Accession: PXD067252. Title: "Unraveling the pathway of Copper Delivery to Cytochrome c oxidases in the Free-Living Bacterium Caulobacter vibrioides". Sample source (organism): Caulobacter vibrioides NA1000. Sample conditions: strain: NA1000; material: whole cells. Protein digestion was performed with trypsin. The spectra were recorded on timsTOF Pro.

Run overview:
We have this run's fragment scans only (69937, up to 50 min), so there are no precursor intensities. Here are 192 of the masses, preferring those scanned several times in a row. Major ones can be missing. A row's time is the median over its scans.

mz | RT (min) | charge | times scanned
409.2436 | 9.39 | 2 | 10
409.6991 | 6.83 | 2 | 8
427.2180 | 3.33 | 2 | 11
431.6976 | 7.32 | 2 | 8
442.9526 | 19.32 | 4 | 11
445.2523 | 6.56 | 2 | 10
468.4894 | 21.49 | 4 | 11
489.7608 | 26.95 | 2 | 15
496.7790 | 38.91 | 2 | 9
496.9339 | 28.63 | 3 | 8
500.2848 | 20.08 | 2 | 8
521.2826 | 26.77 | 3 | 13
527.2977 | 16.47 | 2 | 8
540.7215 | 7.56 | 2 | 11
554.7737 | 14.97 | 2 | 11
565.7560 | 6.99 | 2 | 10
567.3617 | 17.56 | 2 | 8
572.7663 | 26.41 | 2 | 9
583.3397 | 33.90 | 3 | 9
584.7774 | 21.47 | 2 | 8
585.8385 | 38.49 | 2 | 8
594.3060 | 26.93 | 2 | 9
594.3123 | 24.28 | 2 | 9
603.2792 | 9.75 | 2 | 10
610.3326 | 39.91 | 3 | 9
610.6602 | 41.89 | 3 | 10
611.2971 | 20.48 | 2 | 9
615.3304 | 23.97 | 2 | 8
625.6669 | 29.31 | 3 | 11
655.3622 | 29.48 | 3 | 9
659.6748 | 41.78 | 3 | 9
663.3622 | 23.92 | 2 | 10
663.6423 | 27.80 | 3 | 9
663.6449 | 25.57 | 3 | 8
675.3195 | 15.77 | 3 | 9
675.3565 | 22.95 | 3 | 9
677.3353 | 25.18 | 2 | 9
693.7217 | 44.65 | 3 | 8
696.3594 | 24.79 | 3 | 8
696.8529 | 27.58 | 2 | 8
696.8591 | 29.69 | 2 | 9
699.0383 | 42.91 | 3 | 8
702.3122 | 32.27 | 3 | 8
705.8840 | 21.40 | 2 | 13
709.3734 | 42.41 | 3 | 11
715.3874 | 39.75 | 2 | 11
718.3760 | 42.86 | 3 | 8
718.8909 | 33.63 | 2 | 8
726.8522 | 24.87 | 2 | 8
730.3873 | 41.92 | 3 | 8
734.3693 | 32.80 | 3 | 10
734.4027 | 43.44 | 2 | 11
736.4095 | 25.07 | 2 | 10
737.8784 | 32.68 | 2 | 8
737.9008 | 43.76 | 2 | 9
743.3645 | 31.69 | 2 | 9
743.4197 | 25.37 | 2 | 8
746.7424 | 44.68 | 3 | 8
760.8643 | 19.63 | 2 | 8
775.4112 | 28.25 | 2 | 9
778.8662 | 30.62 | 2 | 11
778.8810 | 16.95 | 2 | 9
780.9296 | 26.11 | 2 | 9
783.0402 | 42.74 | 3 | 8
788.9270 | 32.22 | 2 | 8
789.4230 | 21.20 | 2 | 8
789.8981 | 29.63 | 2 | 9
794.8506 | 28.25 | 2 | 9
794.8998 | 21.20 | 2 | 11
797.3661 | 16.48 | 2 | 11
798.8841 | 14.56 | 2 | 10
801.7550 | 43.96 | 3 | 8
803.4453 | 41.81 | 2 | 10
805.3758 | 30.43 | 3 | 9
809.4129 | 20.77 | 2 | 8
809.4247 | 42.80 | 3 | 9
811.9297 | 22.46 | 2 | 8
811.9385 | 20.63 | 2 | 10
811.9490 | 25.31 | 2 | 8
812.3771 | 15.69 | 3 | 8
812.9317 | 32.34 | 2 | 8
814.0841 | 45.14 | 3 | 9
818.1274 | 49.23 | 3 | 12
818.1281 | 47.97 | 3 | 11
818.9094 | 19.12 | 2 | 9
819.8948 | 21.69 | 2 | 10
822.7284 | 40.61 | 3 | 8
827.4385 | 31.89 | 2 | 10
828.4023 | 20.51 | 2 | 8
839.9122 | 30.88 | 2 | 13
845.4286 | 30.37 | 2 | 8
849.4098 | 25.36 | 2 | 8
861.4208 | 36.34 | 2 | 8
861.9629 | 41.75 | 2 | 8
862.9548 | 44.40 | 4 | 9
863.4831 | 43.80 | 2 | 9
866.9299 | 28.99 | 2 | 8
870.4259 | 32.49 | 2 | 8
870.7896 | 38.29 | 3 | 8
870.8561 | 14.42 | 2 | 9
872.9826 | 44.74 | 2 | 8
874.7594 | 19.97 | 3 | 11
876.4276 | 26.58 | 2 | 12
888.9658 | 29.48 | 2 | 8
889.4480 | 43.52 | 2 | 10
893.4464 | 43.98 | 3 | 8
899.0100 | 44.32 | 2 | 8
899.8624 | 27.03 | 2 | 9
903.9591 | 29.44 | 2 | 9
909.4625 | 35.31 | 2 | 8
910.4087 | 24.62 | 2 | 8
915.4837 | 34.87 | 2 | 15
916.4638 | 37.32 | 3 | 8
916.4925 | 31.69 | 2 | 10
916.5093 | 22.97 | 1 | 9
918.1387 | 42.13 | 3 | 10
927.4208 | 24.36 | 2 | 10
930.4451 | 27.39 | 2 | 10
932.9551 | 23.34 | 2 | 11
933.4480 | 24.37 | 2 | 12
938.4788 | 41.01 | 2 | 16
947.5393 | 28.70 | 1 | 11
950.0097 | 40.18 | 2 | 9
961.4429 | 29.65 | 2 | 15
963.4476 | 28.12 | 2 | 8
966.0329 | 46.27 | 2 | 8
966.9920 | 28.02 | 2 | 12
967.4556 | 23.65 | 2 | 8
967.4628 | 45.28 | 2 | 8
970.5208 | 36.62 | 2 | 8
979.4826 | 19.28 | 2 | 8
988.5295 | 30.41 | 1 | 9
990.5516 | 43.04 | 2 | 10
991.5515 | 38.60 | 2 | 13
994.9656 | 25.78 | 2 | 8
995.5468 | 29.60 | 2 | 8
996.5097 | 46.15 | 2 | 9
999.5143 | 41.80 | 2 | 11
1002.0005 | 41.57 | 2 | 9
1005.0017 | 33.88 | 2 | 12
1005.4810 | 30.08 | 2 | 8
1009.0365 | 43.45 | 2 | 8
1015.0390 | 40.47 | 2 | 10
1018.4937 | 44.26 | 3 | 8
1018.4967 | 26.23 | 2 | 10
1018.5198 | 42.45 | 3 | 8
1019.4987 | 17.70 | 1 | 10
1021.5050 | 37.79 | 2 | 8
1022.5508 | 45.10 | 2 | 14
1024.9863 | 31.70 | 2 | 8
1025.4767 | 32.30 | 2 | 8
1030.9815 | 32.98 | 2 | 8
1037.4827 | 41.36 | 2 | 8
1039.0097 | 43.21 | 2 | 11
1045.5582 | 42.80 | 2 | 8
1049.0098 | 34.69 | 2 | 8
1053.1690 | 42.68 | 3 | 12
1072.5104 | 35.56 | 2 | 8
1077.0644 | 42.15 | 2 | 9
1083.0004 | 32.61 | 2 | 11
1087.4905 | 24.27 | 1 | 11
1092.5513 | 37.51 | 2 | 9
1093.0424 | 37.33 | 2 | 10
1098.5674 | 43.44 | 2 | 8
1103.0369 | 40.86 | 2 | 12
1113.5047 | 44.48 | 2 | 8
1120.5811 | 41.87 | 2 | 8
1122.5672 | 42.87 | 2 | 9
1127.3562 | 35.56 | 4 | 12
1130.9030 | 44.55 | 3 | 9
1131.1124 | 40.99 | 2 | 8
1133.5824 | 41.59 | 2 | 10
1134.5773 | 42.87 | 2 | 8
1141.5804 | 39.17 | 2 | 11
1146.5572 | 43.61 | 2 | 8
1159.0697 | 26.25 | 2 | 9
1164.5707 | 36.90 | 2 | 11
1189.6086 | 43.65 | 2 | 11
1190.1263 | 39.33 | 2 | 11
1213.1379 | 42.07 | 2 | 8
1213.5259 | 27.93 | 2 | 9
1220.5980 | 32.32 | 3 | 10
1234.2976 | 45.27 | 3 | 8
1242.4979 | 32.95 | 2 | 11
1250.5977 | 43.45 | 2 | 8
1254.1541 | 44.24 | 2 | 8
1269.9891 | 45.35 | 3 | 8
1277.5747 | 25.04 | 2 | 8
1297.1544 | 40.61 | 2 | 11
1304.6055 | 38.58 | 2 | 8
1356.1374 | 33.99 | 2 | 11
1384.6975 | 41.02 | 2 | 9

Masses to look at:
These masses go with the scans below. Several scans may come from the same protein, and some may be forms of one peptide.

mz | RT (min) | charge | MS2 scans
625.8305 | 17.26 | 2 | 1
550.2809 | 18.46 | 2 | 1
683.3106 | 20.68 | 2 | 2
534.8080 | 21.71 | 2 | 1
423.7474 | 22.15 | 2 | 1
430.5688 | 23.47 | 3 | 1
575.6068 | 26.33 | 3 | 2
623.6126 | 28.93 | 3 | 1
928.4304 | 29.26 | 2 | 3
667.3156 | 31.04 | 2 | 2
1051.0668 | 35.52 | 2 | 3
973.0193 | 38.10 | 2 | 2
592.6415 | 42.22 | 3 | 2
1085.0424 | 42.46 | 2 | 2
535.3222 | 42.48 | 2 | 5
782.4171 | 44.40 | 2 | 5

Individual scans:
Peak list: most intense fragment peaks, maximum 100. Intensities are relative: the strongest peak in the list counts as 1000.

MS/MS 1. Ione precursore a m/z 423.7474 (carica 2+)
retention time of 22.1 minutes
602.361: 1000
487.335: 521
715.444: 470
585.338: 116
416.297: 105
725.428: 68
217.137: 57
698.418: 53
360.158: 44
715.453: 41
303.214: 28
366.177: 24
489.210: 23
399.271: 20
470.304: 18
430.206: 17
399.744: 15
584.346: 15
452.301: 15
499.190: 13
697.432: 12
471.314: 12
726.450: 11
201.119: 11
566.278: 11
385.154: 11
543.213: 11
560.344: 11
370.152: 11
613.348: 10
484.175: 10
Annotated peaks:
mz,ion
217.137,a2
303.214,y2
360.158,b3
399.271,y3-NH3
416.297,y3
470.304,y4-NH3
487.335,y4
584.346,y5-H2O
585.338,y5-NH3
602.361,y5
697.432,y6-H2O
698.418,y6-NH3
715.444,y6
Putative peptide: MLDALKR, 0.99

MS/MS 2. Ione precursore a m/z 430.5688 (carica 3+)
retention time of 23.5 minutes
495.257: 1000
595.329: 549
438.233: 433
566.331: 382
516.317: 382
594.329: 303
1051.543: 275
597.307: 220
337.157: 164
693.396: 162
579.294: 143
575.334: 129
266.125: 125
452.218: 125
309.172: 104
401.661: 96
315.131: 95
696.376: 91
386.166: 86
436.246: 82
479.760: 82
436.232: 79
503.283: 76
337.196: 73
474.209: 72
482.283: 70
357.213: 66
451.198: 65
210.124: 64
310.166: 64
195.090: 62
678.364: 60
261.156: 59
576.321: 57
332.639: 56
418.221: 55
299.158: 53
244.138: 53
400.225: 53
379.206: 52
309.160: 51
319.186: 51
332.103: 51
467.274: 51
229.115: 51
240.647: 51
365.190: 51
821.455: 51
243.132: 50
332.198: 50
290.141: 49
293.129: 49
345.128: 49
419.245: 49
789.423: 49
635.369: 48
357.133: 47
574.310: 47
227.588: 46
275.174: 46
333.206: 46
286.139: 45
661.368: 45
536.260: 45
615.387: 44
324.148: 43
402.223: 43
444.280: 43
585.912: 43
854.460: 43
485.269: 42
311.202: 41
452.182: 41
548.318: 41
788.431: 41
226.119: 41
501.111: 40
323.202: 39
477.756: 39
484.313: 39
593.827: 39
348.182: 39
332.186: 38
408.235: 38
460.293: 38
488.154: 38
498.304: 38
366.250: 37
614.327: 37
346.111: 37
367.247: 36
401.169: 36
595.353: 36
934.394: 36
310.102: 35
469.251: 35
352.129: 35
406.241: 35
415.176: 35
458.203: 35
Annotated peaks:
mz,ion
210.124,b2-H2O
261.156,y2
266.125,int(AGH)
299.158,y6++
323.202,b3-H2O
332.198,y3
418.221,y9-NH3++
438.233,b4
452.218,y4-NH3
469.251,y4
479.760,b10++
495.257,b5
566.331,a6
576.321,b6-H2O
594.329,b6
597.307,y6
693.396,b7
696.376,y7
821.455,b9
Putative peptide: QVLD[-18.0106]GVVAGHANK, 0.70

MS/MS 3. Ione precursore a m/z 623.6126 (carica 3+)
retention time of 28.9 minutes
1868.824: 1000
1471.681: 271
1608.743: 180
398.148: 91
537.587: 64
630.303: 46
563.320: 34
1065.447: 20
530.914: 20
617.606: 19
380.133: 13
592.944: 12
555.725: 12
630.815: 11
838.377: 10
Annotated peaks:
mz,ion
380.133,b3-H2O
398.148,b3
563.320,y5
617.606,parent-H2O+++
630.303,y10++
1471.681,y12
1608.743,y13
1868.824,parent
Putative peptide: MEHPDFDRYDLSSTR, 0.90

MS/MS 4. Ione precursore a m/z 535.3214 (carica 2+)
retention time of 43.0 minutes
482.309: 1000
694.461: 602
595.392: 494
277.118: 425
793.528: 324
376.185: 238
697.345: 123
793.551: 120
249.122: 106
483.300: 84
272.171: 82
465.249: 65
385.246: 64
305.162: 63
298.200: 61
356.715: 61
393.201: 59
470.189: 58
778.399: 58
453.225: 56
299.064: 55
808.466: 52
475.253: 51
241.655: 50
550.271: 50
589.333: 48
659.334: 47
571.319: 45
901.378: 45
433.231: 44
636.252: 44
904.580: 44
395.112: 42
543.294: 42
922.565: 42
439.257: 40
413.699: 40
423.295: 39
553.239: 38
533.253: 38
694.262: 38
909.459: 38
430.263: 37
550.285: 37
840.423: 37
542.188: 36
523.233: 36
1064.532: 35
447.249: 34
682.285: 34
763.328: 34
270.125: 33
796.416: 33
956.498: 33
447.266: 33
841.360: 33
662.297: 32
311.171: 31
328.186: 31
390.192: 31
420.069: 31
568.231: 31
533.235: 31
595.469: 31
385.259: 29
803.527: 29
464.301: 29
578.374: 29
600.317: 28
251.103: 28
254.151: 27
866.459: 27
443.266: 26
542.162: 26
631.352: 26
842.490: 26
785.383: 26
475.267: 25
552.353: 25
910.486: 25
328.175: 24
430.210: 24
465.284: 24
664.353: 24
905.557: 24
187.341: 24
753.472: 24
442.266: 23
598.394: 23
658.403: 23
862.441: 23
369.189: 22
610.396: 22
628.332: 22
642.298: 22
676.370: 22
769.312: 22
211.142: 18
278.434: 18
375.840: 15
Annotated peaks:
mz,ion
211.142,int(LP)
241.655,y4++
249.122,a2
272.171,y2
277.118,b2
298.200,y5++
328.186,int(EVV)
376.185,b3
385.259,y3
423.295,int(VLPL)
464.301,y4-H2O
465.284,y4-NH3
475.253,b4
482.309,y4
595.392,y5
694.461,y6
793.528,y7
922.565,y8
Putative peptide: FEVVLPLPR, 0.99

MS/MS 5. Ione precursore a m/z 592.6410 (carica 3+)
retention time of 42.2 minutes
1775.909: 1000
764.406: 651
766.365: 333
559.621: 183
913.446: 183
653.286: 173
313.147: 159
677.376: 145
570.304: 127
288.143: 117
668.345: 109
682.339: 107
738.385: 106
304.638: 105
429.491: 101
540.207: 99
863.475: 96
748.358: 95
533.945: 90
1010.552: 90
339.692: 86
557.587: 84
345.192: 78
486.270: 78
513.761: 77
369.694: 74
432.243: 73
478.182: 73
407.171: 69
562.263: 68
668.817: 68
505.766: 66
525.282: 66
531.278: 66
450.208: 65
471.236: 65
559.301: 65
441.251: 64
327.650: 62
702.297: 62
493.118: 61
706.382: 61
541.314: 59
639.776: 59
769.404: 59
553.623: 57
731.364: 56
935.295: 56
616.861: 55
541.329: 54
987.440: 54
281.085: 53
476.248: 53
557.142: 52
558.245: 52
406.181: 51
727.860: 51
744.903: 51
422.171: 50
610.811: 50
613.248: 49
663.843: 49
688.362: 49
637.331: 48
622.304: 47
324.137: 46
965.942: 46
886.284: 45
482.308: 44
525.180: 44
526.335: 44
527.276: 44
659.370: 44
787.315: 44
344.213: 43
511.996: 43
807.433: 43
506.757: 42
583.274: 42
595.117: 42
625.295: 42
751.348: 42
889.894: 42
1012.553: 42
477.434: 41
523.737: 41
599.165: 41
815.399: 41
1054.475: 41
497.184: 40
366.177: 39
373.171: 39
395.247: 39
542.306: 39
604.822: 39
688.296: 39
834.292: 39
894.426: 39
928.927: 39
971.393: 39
Annotated peaks:
mz,ion
366.177,int(HDL)
407.171,b4-H2O
432.243,y7++
441.251,y3
471.236,int(FVSH)
506.757,b9++
540.207,b5
625.295,a6
653.286,b6
668.345,b12++
677.376,y5
744.903,y12++
748.358,b7-H2O
764.406,y6
766.365,b7
815.399,b14++
863.475,y7
913.446,b8
1010.552,y8
1775.909,parent
Putative peptide: TGEHDLIFVSHVFFK, 0.99

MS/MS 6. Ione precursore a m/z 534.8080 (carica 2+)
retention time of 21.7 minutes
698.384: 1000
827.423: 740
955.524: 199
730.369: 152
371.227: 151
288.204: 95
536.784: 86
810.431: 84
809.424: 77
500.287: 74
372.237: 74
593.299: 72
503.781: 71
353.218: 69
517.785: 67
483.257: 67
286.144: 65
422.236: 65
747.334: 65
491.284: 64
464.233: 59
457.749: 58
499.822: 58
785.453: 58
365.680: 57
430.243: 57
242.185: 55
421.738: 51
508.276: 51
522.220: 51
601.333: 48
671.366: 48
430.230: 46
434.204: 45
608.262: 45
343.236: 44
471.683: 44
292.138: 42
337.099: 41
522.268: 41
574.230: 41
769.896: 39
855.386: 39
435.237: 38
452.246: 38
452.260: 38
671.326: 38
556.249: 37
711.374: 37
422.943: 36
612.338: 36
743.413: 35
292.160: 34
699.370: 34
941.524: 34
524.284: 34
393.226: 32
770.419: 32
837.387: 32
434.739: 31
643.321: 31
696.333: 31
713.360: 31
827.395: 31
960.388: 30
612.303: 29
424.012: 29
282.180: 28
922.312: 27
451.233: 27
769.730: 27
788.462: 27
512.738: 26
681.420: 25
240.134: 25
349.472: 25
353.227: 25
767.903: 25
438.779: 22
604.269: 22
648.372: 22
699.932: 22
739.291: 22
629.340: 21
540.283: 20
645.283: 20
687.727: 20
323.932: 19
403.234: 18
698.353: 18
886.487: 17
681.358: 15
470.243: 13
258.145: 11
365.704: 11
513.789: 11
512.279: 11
Annotated peaks:
mz,ion
240.134,int(KE-H2O)
242.185,b2
258.145,int(KE)
288.204,y2
292.160,y5-H2O++
343.236,a3
353.218,b3-H2O
371.227,b3
403.234,y3
483.257,y4-NH3
500.287,y4
601.333,y5
648.372,b6-H2O
681.358,y6-NH3
698.384,y6
809.424,y7-H2O
827.423,y7
955.524,y8
Putative peptide: LKEPTPDIR, 0.99

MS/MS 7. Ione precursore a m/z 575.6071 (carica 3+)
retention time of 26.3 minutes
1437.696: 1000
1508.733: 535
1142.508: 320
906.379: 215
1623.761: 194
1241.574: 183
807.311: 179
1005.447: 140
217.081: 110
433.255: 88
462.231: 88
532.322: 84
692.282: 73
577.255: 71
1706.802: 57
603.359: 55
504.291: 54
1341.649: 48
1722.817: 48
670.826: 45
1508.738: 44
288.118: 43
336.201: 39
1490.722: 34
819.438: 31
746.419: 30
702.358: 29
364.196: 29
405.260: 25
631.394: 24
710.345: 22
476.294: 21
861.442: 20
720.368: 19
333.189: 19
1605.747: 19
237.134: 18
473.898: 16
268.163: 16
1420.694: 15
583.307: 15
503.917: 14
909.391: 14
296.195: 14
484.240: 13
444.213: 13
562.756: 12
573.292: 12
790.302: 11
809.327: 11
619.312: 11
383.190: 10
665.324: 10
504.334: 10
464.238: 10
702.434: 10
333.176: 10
Annotated peaks:
mz,ion
217.081,b2
237.134,int(VH)
268.163,int(APV)
288.118,b3
296.195,int(PVV)
333.189,y3
336.201,int(VVH)
383.190,int(DAPV)
433.255,int(PVVH)
462.231,y4
484.240,b5
532.322,int(PVVHV)
562.756,y10-H2O++
577.255,y5
583.307,b6
631.394,int(PVVHVV)
670.826,y12++
692.282,y6
702.358,b7-H2O
710.345,y13-H2O++
720.368,b7
807.311,y7
819.438,b8
906.379,y8
1005.447,y9
1142.508,y10
1241.574,y11
1437.696,y13
1490.722,y14-H2O
1508.733,y14
1605.747,y15-H2O
1623.761,y15
Putative peptide: TDAPVVHVVDDDESAR, 0.99

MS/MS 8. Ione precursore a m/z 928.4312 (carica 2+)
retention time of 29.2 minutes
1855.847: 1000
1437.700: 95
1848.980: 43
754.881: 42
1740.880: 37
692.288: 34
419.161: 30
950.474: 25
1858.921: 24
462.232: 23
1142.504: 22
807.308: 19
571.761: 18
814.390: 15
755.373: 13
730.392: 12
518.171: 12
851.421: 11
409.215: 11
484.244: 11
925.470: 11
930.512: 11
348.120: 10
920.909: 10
Against scan 7, this peptide measures about 131.05 Da heavier. Shared peaks include scan 7's y4, y6, y7, y10 and y13. Shifted by that mass: scan 7's b2 to 348.120 (b3 here), b3 to 419.161 (b4 here), b7 to 851.421 (b8 here), b8 to 950.474 (b9 here).
Annotated peaks:
mz,ion
348.120,b3
419.161,b4
462.232,y4
571.761,y10++
692.288,y6
754.881,y14++
807.308,y7
851.421,b8
950.474,b9
1142.504,y10
1437.700,y13
1855.847,parent
Putative peptide: MTDAPVVHVVDDDESAR, 0.99

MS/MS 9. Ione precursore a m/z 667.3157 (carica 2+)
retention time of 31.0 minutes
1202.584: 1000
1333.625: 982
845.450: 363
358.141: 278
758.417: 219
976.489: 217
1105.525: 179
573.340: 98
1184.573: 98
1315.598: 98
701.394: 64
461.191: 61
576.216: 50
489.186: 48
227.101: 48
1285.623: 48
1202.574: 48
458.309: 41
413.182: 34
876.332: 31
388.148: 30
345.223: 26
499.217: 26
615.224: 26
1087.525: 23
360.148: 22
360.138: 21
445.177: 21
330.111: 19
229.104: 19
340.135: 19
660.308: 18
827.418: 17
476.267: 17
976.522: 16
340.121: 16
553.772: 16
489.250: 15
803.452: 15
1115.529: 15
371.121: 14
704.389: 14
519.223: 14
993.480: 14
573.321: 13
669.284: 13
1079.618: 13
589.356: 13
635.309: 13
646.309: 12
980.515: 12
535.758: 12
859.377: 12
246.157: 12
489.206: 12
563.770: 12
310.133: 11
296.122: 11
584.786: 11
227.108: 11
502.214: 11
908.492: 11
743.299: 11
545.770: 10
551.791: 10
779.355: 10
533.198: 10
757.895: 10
Annotated peaks:
mz,ion
227.101,int(PE)
229.104,b2
246.157,y2
340.135,b3-H2O
345.223,y3
358.141,b3
388.148,int(SGQD)
445.177,int(PEMS)
458.309,y4
461.191,a4
489.186,b4
573.340,y5
576.216,b5
615.224,b6-H2O
701.394,y6
758.417,y7
845.450,y8
876.332,b8
976.489,y9
1087.525,y10-H2O
1105.525,y10
1184.573,y11-H2O
1202.584,y11
1333.625,parent
Putative peptide: MPEMSGQDLVAR, 0.99

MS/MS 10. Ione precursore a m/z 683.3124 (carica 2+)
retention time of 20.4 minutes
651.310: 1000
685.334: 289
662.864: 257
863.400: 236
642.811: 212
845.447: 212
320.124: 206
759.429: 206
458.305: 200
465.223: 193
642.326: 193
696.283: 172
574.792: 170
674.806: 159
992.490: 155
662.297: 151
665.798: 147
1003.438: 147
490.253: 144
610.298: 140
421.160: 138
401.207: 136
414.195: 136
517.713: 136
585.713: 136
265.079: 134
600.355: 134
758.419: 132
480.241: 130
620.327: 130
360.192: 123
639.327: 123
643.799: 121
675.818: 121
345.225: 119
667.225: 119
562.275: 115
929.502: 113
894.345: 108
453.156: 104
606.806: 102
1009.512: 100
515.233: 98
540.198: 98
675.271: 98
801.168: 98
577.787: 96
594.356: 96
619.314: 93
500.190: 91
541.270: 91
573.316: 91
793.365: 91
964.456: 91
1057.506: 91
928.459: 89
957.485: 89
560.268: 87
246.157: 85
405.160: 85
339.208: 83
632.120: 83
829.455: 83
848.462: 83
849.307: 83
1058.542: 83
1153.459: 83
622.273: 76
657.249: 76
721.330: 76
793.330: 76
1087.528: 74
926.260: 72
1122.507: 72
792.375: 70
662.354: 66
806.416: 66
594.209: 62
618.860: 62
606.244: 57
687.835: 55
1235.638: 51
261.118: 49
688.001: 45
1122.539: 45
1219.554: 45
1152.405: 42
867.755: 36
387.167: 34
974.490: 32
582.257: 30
Relative to scan 9, this peptide measures about 31.99 Da heavier. Recurring here: that scan's y2, y3, y4, y7 and y8.
Annotated peaks:
mz,ion
246.157,y2
345.225,y3
458.305,y4
651.310,parent-CH4SO++
674.806,parent-NH3++
758.419,y7
845.447,y8
992.490,y9
Putative peptide: M[+15.9949]PEM[+15.9949]SGQDLVAR, 0.90

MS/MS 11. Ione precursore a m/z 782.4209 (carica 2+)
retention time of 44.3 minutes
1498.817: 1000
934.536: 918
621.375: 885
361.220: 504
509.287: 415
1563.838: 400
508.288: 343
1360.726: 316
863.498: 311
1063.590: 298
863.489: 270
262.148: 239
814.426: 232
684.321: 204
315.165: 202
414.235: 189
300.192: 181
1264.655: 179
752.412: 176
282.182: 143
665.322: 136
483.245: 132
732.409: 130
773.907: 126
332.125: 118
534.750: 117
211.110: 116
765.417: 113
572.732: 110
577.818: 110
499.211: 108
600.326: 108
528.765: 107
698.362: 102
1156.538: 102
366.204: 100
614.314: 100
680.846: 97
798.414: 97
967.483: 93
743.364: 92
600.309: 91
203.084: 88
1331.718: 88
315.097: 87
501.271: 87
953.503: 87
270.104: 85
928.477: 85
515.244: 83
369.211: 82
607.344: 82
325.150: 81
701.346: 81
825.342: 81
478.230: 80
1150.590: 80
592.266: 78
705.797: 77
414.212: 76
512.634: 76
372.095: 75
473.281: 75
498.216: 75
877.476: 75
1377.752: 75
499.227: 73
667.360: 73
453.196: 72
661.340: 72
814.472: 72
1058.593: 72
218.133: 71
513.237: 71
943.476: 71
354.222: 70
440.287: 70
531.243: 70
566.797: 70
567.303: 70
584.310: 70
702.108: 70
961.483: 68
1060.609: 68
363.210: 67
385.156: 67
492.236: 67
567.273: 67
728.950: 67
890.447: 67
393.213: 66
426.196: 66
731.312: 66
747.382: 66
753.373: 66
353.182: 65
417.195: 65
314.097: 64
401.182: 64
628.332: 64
Annotated peaks:
mz,ion
262.148,y2
282.182,b3-H2O
300.192,b3
315.165,int(SLN)
361.220,y3
414.235,b4
501.271,b5
508.288,y4
566.797,y10-H2O++
567.303,y10-NH3++
621.375,y5
684.321,b7-NH3
701.346,b7
732.409,y6-H2O
773.907,parent-NH3++
814.426,b8
863.498,y7
934.536,y8
943.476,b9
1063.590,y9
1264.655,y11
1360.726,y12-NH3
1377.752,y12
1563.838,parent
Putative peptide: VSLNSEALELFVSR, 0.99

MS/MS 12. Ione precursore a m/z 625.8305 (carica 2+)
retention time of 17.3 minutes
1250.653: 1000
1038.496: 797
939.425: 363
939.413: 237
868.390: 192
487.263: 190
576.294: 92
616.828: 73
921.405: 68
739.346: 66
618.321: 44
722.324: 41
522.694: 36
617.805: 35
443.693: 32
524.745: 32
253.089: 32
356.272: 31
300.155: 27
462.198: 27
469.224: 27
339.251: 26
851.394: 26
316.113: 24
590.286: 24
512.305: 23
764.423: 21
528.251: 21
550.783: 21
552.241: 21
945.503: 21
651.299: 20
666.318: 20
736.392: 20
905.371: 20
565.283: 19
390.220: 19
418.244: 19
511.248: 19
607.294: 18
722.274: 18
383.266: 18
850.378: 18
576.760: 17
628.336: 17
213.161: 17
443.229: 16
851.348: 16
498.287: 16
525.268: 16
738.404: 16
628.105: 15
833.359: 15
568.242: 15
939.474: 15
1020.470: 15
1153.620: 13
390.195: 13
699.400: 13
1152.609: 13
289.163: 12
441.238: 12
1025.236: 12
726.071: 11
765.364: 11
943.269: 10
Annotated peaks:
mz,ion
213.161,b2
289.163,y2
300.155,int(VAE)
316.113,int(AED)
383.266,b4
487.263,y4
512.305,b5
576.294,y10++
607.294,y5-NH3
616.828,parent-H2O++
722.324,y6-NH3
739.346,y6
850.378,y7-H2O
868.390,y7
921.405,y8-H2O
939.425,y8
1038.496,y9
1250.653,parent
Putative peptide: VLVAEDHPTNR, 0.99

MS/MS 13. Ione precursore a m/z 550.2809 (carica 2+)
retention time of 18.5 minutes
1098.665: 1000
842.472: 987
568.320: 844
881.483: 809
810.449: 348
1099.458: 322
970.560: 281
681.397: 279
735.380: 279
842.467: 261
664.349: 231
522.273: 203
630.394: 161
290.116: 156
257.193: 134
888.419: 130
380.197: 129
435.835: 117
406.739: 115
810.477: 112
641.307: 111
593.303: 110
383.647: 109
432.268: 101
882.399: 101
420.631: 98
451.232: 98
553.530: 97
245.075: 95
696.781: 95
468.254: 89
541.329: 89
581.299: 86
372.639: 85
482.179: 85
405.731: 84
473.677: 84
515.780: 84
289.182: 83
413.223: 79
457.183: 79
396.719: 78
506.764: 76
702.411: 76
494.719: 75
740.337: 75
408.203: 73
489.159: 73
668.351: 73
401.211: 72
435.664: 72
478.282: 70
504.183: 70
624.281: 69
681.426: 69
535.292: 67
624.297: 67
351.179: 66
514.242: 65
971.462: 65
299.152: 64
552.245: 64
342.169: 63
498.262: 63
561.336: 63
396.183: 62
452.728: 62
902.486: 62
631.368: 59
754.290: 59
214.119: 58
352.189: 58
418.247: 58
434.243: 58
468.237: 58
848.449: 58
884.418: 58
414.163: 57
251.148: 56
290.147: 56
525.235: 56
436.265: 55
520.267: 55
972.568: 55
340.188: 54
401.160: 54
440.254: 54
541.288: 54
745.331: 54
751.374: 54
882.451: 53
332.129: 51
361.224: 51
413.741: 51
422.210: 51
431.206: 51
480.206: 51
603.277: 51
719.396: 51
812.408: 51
Annotated peaks:
mz,ion
214.119,int(AAA)
289.182,y3
290.116,b3
332.129,int(MAE)
351.179,int(HAAA)
396.719,y8-H2O++
405.731,y8++
451.232,int(AELH)
498.262,y10-NH3++
506.764,y10++
514.242,b5-H2O
568.320,y6
681.397,y7
740.337,b7
810.449,y8
881.483,y9
882.399,b9
Putative peptide: SMAELHAAAAK, 0.99

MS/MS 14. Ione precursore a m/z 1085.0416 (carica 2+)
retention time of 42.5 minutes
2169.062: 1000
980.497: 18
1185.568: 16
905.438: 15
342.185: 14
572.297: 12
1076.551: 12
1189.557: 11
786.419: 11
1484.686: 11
Annotated peaks:
mz,ion
342.185,b3
786.419,b7
905.438,y17-H2O++
980.497,b9
1189.557,y11
1484.686,y14
2169.062,parent
Putative peptide: MPIVMITGHGDIPMAVEAMR, 0.90

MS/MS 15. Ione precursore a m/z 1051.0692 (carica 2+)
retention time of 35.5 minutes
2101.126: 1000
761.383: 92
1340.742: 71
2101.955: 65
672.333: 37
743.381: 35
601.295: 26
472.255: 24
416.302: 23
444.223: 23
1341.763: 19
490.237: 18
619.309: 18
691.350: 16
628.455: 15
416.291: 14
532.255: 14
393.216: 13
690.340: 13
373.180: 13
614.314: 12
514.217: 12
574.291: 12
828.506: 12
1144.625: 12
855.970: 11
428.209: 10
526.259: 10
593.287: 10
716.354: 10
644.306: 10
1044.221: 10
Annotated peaks:
mz,ion
373.180,b4-H2O
416.302,y3
472.255,b5-H2O
514.217,int(PVSDD)
601.295,b6-H2O
619.309,b6
628.455,y5
672.333,b7-H2O
690.340,b7
743.381,b8-H2O
761.383,b8
855.970,y16++
1144.625,y10
1340.742,y12
2101.126,parent
Putative peptide: AFATVEAAPVSDDQAVILKR, 0.90

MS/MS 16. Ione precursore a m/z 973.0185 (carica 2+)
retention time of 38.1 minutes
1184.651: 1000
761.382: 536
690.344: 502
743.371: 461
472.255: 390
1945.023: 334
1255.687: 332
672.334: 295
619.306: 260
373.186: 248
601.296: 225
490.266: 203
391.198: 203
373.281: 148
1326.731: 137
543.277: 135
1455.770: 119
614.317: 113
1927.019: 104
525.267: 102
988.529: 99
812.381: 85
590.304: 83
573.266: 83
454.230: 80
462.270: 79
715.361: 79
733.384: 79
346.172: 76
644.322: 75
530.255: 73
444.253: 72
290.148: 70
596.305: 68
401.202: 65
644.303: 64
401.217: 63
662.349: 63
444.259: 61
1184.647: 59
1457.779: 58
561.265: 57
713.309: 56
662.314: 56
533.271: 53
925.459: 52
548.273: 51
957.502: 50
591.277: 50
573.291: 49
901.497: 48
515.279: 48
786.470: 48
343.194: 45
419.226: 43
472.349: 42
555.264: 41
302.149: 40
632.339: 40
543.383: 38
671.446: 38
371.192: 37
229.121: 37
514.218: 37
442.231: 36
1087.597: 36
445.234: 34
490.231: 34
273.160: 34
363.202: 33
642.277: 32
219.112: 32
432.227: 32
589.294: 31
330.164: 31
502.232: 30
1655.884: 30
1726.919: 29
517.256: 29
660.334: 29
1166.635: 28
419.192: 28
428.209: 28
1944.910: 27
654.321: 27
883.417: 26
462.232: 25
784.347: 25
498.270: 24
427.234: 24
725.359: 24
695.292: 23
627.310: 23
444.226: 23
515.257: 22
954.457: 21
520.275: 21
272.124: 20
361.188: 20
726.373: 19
Against scan 15, the neutral mass is about 156.10 Da lighter. Shared peaks include that scan's b6, b7 and b8. Shifted by that mass: scan 15's y5 to 472.349 (y4 here), y10 to 988.529 (y9 here), y12 to 1184.651 (y11 here).
Annotated peaks:
mz,ion
219.112,b2
272.124,int(EAA)
290.148,b3
330.164,int(TVE)
363.202,a4
371.192,int(VEAA)
373.186,b4-H2O
373.281,y3
391.198,b4
401.202,int(ATVE)
419.226,int(FATV)
462.270,a5
472.255,b5-H2O
472.349,y4
490.266,b5
543.383,y5
601.296,b6-H2O
619.306,b6
662.349,a7
671.446,y6
672.334,b7-H2O
690.344,b7
733.384,a8
743.371,b8-H2O
761.382,b8
786.470,y7
901.497,y8
957.502,b10
988.529,y9
1087.597,y10
1166.635,y11-H2O
1184.651,y11
1255.687,y12
1326.731,y13
1455.770,y14
1655.884,y16
1726.919,y17
1945.023,parent
Putative peptide: AFATVEAAPVSDDQAVILK, 0.99

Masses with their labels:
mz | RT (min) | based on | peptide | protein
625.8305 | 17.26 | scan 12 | VLVAEDHPTNR | histidine kinase (A0A0H3CCJ6)
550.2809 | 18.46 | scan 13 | SMAELHAAAAK | histidine kinase (A0A0H3CCJ6)
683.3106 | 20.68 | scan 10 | M[+15.9949]PEM[+15.9949]SGQDLVAR | fixJ
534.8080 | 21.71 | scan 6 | LKEPTPDIR | DNA-directed DNA polymerase (A0A0H3CCP5)
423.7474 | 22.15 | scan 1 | MLDALKR | fixJ
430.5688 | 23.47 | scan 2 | QVLD[-18.0106]GVVAGHANK (uncertain) | fixJ, if the peptide is right
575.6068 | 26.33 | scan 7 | TDAPVVHVVDDDESAR | fixJ
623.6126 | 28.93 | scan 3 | MEHPDFDRYDLSSTR | Long-chain-fatty-acid--CoA ligase (A0A0H3CCX6)
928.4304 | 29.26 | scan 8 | MTDAPVVHVVDDDESAR | fixJ
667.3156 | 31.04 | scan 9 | MPEMSGQDLVAR | fixJ
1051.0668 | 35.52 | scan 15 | AFATVEAAPVSDDQAVILKR | fixJ
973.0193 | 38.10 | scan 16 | AFATVEAAPVSDDQAVILK | fixJ
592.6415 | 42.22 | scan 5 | TGEHDLIFVSHVFFK | Cysteine desulfhydrase/selenocysteine lyase (A0A0H3CDL2)
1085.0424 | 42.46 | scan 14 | MPIVMITGHGDIPMAVEAMR | fixJ
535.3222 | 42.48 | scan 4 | FEVVLPLPR | histidine kinase (A0A0H3CCJ6)
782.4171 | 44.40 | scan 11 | VSLNSEALELFVSR | DNA-directed DNA polymerase (A0A0H3CCP5)

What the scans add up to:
- Scans 1, 7, 8, 9, 10, 14, 15 and 16: 7 peptides of Two-component response regulator FixJ (fixJ, A0A0H3C6K9). These scans cover residues 1-17, 58-69, 77-96 and 112-138 of its 202 residues. Scan 2 may belong here too.
- Scans 4, 12 and 13: 3 peptides of histidine kinase (CCNA_02606, A0A0H3CCJ6). These scans cover residues 557-567, 690-698 and 720-730 of its 839 residues.
- Scans 6 and 11: 2 peptides of DNA-directed DNA polymerase (CCNA_03867, A0A0H3CCP5). These scans cover residues 13-21 and 167-180 of its 350 residues.